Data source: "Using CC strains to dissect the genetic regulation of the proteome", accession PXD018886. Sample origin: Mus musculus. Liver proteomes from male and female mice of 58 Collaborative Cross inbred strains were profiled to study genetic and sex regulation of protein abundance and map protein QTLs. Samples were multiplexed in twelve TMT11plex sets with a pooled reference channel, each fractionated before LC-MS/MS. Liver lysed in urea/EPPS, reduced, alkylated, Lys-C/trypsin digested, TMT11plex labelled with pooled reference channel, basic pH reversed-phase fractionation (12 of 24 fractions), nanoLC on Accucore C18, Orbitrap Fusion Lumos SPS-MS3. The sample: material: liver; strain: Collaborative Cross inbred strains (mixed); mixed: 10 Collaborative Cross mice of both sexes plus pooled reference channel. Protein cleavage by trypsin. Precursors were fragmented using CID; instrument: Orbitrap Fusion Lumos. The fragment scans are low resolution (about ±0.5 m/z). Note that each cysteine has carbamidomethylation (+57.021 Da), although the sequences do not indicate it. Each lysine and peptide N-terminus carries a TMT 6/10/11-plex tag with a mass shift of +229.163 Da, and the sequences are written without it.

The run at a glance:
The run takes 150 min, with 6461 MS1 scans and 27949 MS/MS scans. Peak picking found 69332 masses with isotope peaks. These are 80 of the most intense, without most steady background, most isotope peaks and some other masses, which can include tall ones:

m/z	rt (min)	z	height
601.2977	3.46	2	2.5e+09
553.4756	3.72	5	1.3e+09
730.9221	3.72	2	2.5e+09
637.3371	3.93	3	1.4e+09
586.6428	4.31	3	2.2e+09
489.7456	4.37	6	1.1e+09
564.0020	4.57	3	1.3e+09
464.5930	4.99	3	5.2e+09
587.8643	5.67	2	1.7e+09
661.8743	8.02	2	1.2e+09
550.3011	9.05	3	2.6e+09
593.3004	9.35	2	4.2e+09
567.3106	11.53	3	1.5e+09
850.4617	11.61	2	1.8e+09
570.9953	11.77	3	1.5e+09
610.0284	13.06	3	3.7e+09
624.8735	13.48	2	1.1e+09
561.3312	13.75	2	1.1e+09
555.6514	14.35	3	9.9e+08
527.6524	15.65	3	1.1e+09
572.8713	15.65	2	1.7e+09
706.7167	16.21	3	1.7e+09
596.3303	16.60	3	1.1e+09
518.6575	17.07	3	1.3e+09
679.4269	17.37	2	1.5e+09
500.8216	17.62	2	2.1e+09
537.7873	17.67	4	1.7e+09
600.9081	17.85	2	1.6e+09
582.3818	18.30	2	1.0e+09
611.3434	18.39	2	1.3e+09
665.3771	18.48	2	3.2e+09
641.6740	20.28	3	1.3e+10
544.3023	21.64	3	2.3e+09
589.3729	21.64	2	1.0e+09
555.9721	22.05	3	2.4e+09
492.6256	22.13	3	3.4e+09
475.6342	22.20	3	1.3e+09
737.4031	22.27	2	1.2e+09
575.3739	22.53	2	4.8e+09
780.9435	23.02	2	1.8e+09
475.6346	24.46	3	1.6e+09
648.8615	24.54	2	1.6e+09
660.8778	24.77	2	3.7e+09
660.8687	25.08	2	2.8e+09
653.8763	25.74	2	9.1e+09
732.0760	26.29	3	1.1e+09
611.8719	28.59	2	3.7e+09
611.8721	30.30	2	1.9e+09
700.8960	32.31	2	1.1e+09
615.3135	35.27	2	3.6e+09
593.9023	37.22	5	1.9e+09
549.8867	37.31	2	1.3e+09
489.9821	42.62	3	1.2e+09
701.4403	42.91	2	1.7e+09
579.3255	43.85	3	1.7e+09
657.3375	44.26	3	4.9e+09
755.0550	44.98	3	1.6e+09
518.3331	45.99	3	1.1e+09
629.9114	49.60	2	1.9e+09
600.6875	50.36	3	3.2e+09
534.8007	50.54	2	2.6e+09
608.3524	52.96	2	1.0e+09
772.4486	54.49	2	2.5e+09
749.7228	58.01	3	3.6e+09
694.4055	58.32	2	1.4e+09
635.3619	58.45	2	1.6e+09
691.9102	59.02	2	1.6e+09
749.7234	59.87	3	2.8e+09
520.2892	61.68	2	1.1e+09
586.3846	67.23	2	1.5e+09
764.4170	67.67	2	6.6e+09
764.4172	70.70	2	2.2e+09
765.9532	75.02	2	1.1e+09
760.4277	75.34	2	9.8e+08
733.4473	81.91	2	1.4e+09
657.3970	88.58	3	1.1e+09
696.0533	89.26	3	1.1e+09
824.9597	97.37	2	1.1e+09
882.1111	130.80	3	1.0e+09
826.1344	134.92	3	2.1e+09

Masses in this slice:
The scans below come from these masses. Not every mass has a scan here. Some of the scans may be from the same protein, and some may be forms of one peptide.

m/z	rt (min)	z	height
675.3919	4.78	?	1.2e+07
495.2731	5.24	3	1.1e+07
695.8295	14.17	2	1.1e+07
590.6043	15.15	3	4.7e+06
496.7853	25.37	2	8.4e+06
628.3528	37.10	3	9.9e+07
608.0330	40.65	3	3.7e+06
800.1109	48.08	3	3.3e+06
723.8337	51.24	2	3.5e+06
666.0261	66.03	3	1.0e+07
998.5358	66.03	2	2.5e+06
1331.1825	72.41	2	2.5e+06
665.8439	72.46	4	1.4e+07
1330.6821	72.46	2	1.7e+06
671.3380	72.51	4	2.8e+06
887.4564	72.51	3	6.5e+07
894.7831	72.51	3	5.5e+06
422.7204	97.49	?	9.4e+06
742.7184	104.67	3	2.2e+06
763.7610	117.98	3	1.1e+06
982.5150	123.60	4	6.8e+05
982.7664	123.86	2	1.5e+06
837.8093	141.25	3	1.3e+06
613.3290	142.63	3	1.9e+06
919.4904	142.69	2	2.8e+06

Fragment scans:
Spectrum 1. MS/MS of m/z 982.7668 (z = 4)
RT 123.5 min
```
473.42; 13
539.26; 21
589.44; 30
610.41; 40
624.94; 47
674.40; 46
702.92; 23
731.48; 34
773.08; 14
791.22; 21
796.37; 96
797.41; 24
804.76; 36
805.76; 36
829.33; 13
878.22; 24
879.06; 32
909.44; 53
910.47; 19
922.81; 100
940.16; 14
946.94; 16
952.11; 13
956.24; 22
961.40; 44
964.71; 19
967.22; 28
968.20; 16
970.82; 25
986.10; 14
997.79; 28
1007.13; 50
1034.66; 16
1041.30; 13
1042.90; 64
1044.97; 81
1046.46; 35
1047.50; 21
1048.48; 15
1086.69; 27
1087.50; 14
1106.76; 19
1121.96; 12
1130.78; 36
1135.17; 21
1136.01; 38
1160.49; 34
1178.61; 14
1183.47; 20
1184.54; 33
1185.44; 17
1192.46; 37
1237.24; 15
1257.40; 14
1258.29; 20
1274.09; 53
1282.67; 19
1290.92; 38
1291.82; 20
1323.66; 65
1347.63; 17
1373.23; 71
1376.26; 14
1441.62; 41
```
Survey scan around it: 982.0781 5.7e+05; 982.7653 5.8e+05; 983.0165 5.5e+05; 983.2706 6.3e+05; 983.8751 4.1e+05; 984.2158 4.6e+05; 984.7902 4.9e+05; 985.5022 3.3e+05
Peaks accounted for:
- y2, 539.26
- b7^2+, 589.44
- y3, 610.41
- b8^2+, 624.94
- b9^2+, 674.40
- b10^2+, 702.92
- b11^2+, 731.48
- y10^2+, 773.08
- y4, 796.37
- y4 iso1, 797.41
- b12^2+, 804.76
- y5, 909.44
- y5 iso1, 910.47
- b24^3+, 1007.13
- b16^2+, 1042.90
- b25^3+, 1044.97
- y6, 1046.46
- y6 iso1, 1047.50
- b27^3+, 1130.78
- b18^2+, 1136.01
- y17^2+, 1160.49
- y7 or b19-H2O^2+, 1183.47
- b19^2+, 1192.46
- b20^2+, 1274.09
- y8, 1282.67
- y20^2+, 1290.92
- b21^2+, 1323.66
- b9, 1347.63
- b22^2+, 1373.23
- y22^2+, 1376.26
- b23^2+, 1441.62
Shortlist:
1. YRQENQEAVGGFFSQ(deam)IGELYVVHHLWAYK 75%
2. YRQENQEAVGGFFSQIGELYVVHHLWAYK as its M+1 isotope 15%
The 1 Da shift has two readings: isotope or deamidation.

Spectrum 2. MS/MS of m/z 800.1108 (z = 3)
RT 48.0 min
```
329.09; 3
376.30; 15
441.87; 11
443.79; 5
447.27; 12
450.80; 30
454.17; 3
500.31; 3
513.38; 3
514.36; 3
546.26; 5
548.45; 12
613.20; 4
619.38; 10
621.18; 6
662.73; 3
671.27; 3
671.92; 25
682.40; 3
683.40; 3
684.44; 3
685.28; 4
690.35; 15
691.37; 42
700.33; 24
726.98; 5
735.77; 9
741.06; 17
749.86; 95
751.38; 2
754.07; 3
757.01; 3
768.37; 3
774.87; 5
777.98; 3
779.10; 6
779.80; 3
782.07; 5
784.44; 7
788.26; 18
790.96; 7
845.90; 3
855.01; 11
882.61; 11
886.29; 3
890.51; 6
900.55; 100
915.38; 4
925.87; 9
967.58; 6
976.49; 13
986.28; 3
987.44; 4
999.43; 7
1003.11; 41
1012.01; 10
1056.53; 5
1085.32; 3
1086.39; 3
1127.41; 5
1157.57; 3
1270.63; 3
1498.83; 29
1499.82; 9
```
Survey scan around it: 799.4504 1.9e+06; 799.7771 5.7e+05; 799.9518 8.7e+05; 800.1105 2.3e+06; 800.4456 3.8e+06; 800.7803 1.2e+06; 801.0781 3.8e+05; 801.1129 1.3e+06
Peaks accounted for:
- y1, 376.30
- y2, 447.27
- y7^2+, 450.80
- b3, 546.26
- y3, 548.45
- y4, 619.38
- b10^2+, 671.92
- y5, 690.35
- b11-H2O^2+ or y12-H2O^2+, 691.37
- b11^2+ or y12^2+, 700.33
- b12-H2O^2+, 741.06
- b12^2+, 749.86
- y13^2+, 757.01
- b14-H2O^2+, 845.90
- b14^2+, 855.01
- y7-H2O, 882.61
- b6, 886.29
- b15^2+, 890.51
- y7, 900.55
- b16^2+, 925.87
- b17-H2O^2+, 967.58
- b17^2+, 976.49
- b18-H2O^2+, 1003.11
- b18^2+, 1012.01
- y9, 1056.53
- b8, 1127.41
- y10, 1157.57
- b12, 1498.83
- b12 iso1, 1499.82
Shortlist:
1. AMNPQDLQNTGVPIAATAK 99%

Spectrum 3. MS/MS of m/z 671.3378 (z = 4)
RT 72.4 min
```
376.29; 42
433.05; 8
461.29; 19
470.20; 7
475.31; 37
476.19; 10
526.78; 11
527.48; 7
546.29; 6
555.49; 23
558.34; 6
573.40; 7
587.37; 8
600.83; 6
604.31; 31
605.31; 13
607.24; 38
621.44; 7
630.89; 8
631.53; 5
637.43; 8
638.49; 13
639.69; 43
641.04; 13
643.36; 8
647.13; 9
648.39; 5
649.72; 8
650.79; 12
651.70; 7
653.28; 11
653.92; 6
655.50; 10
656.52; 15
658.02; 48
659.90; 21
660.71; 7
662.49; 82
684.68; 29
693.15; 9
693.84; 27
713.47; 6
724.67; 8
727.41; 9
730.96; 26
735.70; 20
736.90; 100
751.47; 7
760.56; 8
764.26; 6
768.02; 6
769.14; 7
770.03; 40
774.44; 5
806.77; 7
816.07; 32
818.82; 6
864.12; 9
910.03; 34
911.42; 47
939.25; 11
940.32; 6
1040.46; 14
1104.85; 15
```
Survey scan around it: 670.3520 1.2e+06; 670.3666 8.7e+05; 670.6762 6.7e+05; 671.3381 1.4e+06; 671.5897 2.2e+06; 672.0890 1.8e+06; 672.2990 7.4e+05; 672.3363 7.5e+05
Peaks accounted for:
- y1, 376.29
- y2, 475.31
- y2 iso1, 476.19
- y3-NH3, 587.37
- y3, 604.31
- y3 iso1, 605.31
- y8^2+, 607.24
- b10^2+, 649.72
- y9^2+, 658.02
- y10^2+, 693.84
- b12^2+, 735.70
- b5-H2O, 774.44
- y13^2+, 816.07
- b15^2+, 910.03
- b17^2+, 1040.46
- b18^2+, 1104.85
Shortlist:
1. SCTLTFLGSTATPDDPYEVK plus a sodium ion in place of a proton (+21.982 Da), site not determined 90%

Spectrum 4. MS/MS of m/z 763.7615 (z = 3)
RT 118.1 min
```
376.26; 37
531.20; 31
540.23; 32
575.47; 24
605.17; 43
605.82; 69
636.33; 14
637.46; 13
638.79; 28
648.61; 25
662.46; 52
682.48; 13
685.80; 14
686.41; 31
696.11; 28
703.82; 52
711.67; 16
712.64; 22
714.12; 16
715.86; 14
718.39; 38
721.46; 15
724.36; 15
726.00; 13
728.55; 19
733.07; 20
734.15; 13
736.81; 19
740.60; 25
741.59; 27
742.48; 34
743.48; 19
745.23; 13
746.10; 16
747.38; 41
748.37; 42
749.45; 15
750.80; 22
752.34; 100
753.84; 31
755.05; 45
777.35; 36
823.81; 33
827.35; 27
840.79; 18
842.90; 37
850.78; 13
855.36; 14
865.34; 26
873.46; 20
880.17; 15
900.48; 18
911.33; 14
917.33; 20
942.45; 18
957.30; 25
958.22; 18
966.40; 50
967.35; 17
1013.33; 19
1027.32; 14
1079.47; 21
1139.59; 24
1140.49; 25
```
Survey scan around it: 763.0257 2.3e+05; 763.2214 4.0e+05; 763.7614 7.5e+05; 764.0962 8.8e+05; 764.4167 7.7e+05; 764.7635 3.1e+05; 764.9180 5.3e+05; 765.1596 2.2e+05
Peaks accounted for:
- y1, 376.26
- b8^2+, 540.23
- y3, 605.17
- y8^2+ or b9^2+, 605.82
- b10^2+, 662.46
- y4, 718.39
- b5-H2O, 724.36
- b5, 742.48
- b5 iso1, 743.48
- b13^2+, 842.90
- b6, 855.36
- y5, 865.34
- b7, 942.45
- y6, 966.40
- y6 iso1, 967.35
- b8 or y7, 1079.47
Shortlist:
1. ANDVLLSHMITFLNDK 99%

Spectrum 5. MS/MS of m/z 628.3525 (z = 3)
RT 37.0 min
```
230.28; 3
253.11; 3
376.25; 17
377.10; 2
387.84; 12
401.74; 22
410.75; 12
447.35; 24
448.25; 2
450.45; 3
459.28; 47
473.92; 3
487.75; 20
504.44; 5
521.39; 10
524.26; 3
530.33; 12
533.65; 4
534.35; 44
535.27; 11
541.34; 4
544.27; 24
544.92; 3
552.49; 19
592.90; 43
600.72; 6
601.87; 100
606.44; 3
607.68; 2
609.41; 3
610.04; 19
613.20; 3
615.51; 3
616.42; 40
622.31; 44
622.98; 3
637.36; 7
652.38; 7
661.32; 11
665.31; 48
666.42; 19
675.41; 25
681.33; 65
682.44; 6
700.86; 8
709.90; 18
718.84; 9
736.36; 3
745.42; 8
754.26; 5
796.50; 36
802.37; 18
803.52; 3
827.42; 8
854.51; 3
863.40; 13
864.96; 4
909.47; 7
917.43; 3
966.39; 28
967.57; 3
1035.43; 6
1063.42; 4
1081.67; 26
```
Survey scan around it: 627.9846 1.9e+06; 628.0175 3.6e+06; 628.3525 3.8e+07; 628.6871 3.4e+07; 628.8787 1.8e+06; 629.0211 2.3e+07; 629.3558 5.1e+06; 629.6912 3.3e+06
Peaks accounted for:
- y1, 376.25
- y1 iso1, 377.10
- b5^2+, 401.74
- y2, 447.35
- y2 iso1, 448.25
- b6^2+, 459.28
- b7^2+, 487.75
- a3, 524.26
- y3, 534.35
- y3 iso1, 535.27
- y8^2+, 541.34
- b8^2+, 544.27
- b3, 552.49
- b9-H2O^2+, 592.90
- b9^2+, 601.87
- y9^2+, 610.04
- prec-H2O^3+, 622.31
- b4, 665.31
- b10^2+, 675.41
- y4, 681.33
- y4 iso1, 682.44
- b11-H2O^2+, 709.90
- b11^2+, 718.84
- y5, 796.50
- b5, 802.37
- b5 iso1, 803.52
- y6, 909.47
- b6, 917.43
- y7, 966.39
- y7 iso1, 967.57
- y8, 1081.67
Shortlist:
1. PPQLHN(deam)GLDFSAK 99%

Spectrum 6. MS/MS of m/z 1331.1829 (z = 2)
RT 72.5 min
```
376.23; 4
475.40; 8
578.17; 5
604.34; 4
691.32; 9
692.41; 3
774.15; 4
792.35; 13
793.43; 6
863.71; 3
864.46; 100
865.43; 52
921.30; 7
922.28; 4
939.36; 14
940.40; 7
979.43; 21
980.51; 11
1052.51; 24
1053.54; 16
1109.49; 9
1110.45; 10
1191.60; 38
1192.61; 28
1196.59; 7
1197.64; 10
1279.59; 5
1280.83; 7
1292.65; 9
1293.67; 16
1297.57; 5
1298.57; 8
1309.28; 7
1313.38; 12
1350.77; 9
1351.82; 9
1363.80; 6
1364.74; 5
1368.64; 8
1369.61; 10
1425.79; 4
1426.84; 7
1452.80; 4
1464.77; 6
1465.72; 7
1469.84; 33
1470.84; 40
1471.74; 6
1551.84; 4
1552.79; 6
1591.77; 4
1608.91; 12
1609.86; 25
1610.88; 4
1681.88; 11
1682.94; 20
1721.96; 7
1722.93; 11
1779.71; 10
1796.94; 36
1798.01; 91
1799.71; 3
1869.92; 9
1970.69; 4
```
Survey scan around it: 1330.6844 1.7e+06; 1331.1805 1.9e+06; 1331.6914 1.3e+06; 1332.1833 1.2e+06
Peaks accounted for:
- y1, 376.23
- y2, 475.40
- b3, 578.17
- y3, 604.34
- b4, 691.32
- b4 iso1, 692.41
- b5, 792.35
- b5 iso1, 793.43
- y5, 864.46
- y5 iso1, 865.43
- b6-H2O, 921.30
- b6-H2O iso1, 922.28
- b6, 939.36
- b6 iso1, 940.40
- y6, 979.43
- y6 iso1, 980.51
- b7, 1052.51
- b7 iso1, 1053.54
- b8, 1109.49
- y8, 1191.60
- y8 iso1, 1192.61
- b9, 1196.59
- b10-H2O, 1279.59
- y9, 1292.65
- b10, 1297.57
- b11-H2O, 1350.77
- y10, 1363.80
- y10 iso1, 1364.74
- b11, 1368.64
- y11, 1464.77
- b12, 1469.84
- y12, 1551.84
- y13-NH3, 1591.77
- y13, 1608.91
- b14, 1681.88
- y14, 1721.96
- b15, 1796.94
Shortlist:
1. SCTLTFLGSTATPDDPYEVK as its M+1 isotope 99%

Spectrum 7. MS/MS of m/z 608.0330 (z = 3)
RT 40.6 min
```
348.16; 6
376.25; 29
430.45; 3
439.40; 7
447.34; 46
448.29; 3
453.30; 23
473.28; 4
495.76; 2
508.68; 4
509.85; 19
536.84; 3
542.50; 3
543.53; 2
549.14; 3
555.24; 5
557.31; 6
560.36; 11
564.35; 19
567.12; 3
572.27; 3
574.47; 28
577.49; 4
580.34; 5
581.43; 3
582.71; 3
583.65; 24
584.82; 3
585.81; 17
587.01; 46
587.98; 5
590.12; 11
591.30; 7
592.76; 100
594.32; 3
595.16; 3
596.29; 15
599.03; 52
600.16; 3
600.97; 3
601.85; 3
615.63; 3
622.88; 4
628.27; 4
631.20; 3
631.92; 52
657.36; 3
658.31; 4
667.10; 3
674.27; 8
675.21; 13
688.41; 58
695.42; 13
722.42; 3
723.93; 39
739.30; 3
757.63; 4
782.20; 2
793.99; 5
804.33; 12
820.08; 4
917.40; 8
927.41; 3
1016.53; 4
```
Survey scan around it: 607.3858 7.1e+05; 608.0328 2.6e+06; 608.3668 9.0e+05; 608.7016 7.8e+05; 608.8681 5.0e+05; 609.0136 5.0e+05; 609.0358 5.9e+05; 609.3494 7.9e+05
Peaks accounted for:
- y1, 376.25
- y2, 447.34
- y2 iso1, 448.29
- b6^2+, 453.30
- b7^2+, 509.85
- y3, 560.36
- y8^2+, 564.35
- b8^2+, 574.47
- b9^2+, 631.92
- y4-H2O, 657.36
- y4, 675.21
- b10^2+, 688.41
- b4, 695.42
- b11^2+, 723.93
- y5, 804.33
- y6, 917.40
Shortlist:
1. LHSQPILEDLAK 99%

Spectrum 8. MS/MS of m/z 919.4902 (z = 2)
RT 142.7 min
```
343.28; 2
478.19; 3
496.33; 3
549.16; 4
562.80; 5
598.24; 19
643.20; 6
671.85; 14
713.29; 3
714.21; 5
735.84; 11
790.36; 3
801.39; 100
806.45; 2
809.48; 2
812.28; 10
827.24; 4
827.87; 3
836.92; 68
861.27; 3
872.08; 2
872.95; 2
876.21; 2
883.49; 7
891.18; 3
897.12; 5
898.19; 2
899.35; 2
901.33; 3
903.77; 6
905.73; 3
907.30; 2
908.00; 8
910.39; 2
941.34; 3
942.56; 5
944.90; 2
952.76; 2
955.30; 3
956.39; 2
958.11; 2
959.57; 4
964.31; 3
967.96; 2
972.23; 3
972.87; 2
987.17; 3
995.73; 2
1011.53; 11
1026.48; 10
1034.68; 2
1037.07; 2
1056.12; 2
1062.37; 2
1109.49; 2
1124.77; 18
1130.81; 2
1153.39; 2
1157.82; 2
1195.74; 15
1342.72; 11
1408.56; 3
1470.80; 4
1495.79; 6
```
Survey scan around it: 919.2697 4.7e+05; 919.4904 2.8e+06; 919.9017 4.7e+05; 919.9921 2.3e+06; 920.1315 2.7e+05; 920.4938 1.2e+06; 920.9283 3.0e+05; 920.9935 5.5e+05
Peaks accounted for:
- b1, 343.28
- y4-H2O, 478.19
- y4, 496.33
- y5, 643.20
- b5, 713.29
- y6, 714.21
- b6, 812.28
- y7, 827.24
- b7, 883.49
- y8, 955.30
- y8 iso1, 956.39
- b8, 1011.53
- y9, 1026.48
- b9, 1124.77
- b10, 1195.74
- b11, 1342.72
- y13, 1408.56
- b12, 1470.80
- y14, 1495.79
Shortlist:
1. LSPDAVAQLAFQMAF 99%

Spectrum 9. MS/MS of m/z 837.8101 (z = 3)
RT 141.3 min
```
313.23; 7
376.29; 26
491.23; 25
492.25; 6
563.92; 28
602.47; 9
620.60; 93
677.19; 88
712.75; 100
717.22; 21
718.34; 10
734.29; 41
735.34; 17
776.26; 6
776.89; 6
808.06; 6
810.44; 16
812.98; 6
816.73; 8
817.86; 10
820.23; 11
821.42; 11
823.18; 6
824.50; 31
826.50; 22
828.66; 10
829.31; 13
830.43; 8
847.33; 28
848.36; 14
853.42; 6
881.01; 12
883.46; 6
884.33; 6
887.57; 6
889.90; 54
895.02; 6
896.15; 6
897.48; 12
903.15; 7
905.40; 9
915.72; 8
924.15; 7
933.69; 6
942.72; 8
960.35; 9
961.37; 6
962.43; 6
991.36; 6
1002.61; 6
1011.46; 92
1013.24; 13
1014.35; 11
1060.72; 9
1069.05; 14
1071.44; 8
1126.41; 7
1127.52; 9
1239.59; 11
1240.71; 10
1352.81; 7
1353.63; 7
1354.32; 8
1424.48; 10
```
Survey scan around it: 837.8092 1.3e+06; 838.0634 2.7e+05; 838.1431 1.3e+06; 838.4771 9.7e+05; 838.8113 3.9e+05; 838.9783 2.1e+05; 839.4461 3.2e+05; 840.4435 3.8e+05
Peaks accounted for:
- y1, 376.29
- y2, 491.23
- y2 iso1, 492.25
- b8^2+, 563.92
- b9^2+, 620.60
- b10^2+, 677.19
- b11^2+, 712.75
- y4-NH3, 717.22
- y4-NH3 iso1, 718.34
- y4, 734.29
- y4 iso1, 735.34
- b12^2+, 776.26
- y5-H2O or a5, 829.31
- y5, 847.33
- y5 iso1, 848.36
- b14^2+, 889.90
- y6, 960.35
- y6 iso1, 961.37
- b16^2+, 1011.46
- b7, 1013.24
- b17^2+, 1069.05
- y7-NH3, 1071.44
- b8, 1126.41
- b9, 1239.59
- b9 iso1, 1240.71
- b10, 1352.81
- b10 iso1, 1353.63
Shortlist:
1. FYTESGVLLLAQLLNEDK 99%

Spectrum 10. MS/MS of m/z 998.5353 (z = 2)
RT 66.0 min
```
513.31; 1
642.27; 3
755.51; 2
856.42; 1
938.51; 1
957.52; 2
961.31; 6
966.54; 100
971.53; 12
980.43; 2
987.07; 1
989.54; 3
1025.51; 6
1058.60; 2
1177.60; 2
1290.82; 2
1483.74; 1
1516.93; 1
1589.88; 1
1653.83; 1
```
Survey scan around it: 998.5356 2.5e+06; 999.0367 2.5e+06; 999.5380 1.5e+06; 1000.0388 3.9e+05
Peaks accounted for:
- b4, 642.27
- b5, 755.51
- b7, 971.53
- prec-H2O^2+, 989.54
- y9, 1025.51
- b8, 1058.60
- b12, 1516.93
Shortlist:
1. IGIELTDSPYVVASM(ox)R 99%

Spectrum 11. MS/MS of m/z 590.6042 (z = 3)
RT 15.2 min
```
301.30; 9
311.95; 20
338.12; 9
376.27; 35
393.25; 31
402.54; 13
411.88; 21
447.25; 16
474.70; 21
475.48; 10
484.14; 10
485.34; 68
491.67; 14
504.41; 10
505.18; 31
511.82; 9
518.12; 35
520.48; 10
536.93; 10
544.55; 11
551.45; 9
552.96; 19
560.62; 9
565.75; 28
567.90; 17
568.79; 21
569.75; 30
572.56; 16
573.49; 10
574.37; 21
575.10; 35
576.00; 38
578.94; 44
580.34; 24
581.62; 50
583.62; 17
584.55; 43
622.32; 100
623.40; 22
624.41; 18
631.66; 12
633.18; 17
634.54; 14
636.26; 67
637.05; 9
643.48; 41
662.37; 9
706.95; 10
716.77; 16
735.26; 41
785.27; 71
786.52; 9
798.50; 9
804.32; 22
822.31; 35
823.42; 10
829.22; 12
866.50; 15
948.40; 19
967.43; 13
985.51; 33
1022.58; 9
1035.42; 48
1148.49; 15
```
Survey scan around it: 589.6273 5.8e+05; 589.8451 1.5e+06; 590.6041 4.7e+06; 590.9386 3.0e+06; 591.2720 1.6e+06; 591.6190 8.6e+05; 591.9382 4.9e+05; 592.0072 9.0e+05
Peaks accounted for:
- y2, 338.12
- y5^2+, 393.25
- b5^2+, 411.88
- y6^2+, 474.70
- b6-H2O^2+, 484.14
- y3, 485.34
- b2, 505.18
- y7^2+, 518.12
- b7-H2O^2+, 565.75
- y8^2+, 567.90
- b7^2+, 575.10
- prec-H2O^3+, 584.55
- y4, 622.32
- y4 iso1, 623.40
- y9^2+, 633.18
- b3, 636.26
- b8^2+, 643.48
- b9^2+, 716.77
- b4, 735.26
- y5, 785.27
- b10^2+, 798.50
- b5-H2O, 804.32
- b5, 822.31
- b5 iso1, 823.42
- y6, 948.40
- b6-H2O, 967.43
- b6, 985.51
- y7, 1035.42
- b7, 1148.49
Shortlist:
1. DCMVSYYHFYR 99%

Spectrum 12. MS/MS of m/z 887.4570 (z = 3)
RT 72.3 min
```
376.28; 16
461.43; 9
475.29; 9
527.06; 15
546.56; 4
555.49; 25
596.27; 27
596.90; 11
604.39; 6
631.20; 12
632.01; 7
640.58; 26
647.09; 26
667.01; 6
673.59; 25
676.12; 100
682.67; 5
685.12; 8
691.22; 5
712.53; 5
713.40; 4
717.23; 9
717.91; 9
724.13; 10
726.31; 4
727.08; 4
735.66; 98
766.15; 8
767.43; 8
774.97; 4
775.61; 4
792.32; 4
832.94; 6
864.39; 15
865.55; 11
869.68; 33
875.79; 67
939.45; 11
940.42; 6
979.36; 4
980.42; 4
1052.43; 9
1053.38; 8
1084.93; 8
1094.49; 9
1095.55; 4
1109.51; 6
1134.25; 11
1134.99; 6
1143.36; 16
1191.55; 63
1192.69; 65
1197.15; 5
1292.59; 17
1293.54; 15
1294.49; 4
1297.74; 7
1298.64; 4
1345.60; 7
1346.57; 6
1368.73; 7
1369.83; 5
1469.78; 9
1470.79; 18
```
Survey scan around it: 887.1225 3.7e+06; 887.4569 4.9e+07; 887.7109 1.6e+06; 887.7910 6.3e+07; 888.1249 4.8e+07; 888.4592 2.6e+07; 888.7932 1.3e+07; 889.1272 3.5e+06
Compared with scan 3, this peptide measures about 21.97 Da lighter. The peaks in common include that scan's b12^2+, y1, y2 and y3. Moved by the same mass, divided by the ion's charge: that scan's y8^2+ to 596.27, y9^2+ to 647.09.
Peaks accounted for:
- y1, 376.28
- y2, 475.29
- b8^2+, 555.49
- y8^2+, 596.27
- y3, 604.39
- y9^2+, 647.09
- b11-H2O^2+, 676.12
- b4, 691.22
- b12-H2O^2+, 726.31
- b12^2+, 735.66
- y4, 767.43
- b13-H2O^2+, 774.97
- b5, 792.32
- y5, 864.39
- b6, 939.45
- b6 iso1, 940.42
- y6, 979.36
- b7, 1052.43
- y7, 1094.49
- y7 iso1, 1095.55
- b8, 1109.51
- b19-H2O^2+, 1134.25
- b19^2+, 1143.36
- y8, 1191.55
- y9, 1292.59
- y9 iso1, 1293.54
- b10, 1297.74
- b10 iso1, 1298.64
- y10-H2O, 1345.60
- y10-H2O iso1, 1346.57
- b11, 1368.73
- b11 iso1, 1369.83
- b12, 1469.78
Shortlist:
1. SCTLTFLGSTATPDDPYEVK 99%

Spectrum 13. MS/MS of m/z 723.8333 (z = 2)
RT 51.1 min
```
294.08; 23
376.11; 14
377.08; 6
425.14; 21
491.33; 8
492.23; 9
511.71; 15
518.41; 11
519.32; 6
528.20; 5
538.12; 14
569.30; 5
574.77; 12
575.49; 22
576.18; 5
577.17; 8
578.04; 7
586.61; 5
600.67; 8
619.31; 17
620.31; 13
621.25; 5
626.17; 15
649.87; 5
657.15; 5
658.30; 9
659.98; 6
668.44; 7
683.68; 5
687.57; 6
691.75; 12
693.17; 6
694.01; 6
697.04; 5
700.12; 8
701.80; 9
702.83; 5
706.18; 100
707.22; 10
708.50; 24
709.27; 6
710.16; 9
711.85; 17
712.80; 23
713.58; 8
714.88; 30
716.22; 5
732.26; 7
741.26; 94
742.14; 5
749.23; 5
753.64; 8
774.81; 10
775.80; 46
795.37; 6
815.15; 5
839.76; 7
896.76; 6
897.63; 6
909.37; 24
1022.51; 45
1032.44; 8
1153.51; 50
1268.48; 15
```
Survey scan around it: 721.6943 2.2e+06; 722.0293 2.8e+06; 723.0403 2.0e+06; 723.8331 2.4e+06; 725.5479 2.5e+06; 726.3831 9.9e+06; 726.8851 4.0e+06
Peaks accounted for:
- y2, 294.08
- y3, 425.14
- y4, 538.12
- y6, 706.18
- y6 iso1, 707.22
- prec-H2O^2+, 714.88
- b5, 741.26
- b5 iso1, 742.14
- b7, 909.37
- b8, 1022.51
- b9, 1153.51
- b10, 1268.48
Shortlist:
1. FSGGYPALMDC 99%

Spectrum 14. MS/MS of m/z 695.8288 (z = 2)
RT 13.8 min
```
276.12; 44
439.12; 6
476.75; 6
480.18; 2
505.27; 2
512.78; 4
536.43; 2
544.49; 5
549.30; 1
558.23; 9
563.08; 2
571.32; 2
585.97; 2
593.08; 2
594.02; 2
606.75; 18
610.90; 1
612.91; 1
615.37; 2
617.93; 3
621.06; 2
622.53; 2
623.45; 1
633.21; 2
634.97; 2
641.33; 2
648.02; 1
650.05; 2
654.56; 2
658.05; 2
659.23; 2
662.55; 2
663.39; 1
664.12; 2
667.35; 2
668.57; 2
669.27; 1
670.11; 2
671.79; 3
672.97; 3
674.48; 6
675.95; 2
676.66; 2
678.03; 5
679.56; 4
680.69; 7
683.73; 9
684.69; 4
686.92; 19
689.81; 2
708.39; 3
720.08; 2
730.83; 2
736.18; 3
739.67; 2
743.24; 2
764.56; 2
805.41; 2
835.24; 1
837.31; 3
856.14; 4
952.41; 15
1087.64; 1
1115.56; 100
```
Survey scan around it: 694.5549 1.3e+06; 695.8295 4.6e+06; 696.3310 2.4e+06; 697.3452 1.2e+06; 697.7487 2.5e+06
Peaks accounted for:
- y2, 276.12
- y3, 439.12
- b6^2+, 476.75
- b2, 480.18
- b7^2+, 558.23
- b8^2+, 606.75
- prec-H2O^2+, 686.92
- b4, 708.39
- b5, 837.31
- b6, 952.41
- b7, 1115.56
Shortlist:
1. LHLDEDYPC 99%

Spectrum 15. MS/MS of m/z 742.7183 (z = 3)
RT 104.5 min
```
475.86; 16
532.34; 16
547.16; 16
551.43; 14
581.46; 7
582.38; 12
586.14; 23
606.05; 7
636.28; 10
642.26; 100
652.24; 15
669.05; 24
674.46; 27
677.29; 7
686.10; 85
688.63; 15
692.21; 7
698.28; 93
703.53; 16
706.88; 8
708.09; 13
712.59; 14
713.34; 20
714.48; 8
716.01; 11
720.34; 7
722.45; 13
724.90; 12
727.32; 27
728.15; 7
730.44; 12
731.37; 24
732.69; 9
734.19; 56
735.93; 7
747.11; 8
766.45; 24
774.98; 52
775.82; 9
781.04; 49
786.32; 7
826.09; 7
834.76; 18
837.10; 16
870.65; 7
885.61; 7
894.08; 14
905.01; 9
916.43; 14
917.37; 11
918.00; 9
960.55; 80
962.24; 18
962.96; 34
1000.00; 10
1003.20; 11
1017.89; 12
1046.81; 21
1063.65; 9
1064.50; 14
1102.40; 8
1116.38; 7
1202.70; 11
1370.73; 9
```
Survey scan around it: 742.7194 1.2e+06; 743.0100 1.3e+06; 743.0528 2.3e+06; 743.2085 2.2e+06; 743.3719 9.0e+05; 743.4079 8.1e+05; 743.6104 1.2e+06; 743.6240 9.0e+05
Peaks accounted for:
- y8^2+, 475.86
- y10^2+, 582.38
- b3, 674.46
- y12^2+, 712.59
- y6, 722.45
- b11^2+, 834.76
- b5, 916.43
- b6, 1063.65
- y9, 1064.50
Shortlist:
1. EWEELFVNNNYLATVR 90%

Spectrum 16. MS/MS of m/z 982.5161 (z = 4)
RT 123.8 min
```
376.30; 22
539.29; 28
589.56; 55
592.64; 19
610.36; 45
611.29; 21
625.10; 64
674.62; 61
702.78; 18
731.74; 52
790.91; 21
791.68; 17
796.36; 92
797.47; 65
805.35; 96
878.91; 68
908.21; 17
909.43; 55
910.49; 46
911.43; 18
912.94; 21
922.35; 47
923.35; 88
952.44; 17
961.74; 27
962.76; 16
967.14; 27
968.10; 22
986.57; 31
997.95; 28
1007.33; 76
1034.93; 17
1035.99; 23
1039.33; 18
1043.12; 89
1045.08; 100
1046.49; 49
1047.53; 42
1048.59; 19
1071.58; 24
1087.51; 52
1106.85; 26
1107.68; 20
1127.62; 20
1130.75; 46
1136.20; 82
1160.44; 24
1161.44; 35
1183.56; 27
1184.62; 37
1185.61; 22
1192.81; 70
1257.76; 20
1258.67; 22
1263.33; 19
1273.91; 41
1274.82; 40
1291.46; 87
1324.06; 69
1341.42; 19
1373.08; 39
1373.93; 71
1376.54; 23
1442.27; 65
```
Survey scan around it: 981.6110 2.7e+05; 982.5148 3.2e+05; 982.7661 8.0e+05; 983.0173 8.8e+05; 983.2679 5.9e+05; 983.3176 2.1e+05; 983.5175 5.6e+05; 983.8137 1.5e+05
Peaks accounted for:
- y1, 376.30
- y2, 539.29
- y3, 610.36
- y3 iso1, 611.29
- b10^2+, 702.78
- y4, 796.36
- y5, 909.43
- b14-H2O^2+, 912.94
- b14^2+ or y13^2+, 922.35
- y15^2+, 1043.12
- y6, 1046.49
- y6 iso1, 1047.53
- b26^3+, 1106.85
- b7-NH3 or y17^2+, 1160.44
- y7, 1183.56
- b28^3+, 1184.62
- b20^2+, 1273.91
- b22^2+, 1373.08
- a10, 1376.54
Shortlist:
1. YRQENQEAVGGFFSQIGELYVVHHLWAYK 99%

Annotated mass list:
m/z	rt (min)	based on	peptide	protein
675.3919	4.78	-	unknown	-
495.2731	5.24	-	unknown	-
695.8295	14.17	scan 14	LHLDEDYPC	Nipsnap1
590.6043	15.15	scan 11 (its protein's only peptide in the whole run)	DCMVSYYHFYR	Sult1c2 (rests on one peptide)
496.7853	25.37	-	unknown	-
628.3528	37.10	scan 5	PPQLHN(deam)GLDFSAK	Pck1
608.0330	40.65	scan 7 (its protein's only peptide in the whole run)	LHSQPILEDLAK	Polrmt (rests on one peptide)
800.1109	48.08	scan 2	AMNPQDLQNTGVPIAATAK	Rab3gap2
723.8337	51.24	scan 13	FSGGYPALMDC	Nipsnap1
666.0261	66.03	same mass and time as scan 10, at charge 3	IGIELTDSPYVVASM(ox)R	Pck1
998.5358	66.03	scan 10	IGIELTDSPYVVASM(ox)R	Pck1
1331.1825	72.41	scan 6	SCTLTFLGSTATPDDPYEVK as its M+1 isotope	Acy3
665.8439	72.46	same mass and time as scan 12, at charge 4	SCTLTFLGSTATPDDPYEVK	Acy3
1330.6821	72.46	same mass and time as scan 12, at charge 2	SCTLTFLGSTATPDDPYEVK	Acy3
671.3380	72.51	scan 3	SCTLTFLGSTATPDDPYEVK plus a sodium ion in place of a proton (+21.982 Da), site not determined	Acy3
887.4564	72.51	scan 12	SCTLTFLGSTATPDDPYEVK	Acy3
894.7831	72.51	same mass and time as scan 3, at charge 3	SCTLTFLGSTATPDDPYEVK + a sodium ion in place of a proton (+21.982 Da) (site open)	Acy3
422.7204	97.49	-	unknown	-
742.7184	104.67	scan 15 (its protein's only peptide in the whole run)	EWEELFVNNNYLATVR	Tbc1d5 (rests on one peptide)
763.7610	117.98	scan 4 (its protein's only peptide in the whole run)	ANDVLLSHMITFLNDK	Pik3r4 (rests on one peptide)
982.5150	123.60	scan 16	YRQENQEAVGGFFSQIGELYVVHHLWAYK	Nipsnap1
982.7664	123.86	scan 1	YRQENQEAVGGFFSQ(deam)IGELYVVHHLWAYK (uncertain)	Nipsnap1
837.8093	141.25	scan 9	FYTESGVLLLAQLLNEDK	Rab3gap2
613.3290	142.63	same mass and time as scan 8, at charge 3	LSPDAVAQLAFQMAF	Cpt2
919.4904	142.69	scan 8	LSPDAVAQLAFQMAF	Cpt2

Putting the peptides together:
- Scans 1, 13, 14 and 16: 3 peptides of Protein NipSnap homolog 1 (Nipsnap1, O55125). These scans cover residues 98-106, 128-138 and 210-238 of its 284 residues.
- Scans 2 and 9: 2 peptides of RAB3 GTPase activating protein subunit 2 (Rab3gap2, E9QKE4). These scans cover residues 166-183 and 1337-1355 of its 1387 residues.
- Scans 5 and 10: 2 peptides of Phosphoenolpyruvate carboxykinase, cytosolic [GTP] (Pck1, Q9Z2V4). These scans cover residues 2-14 and 156-171 of its 622 residues.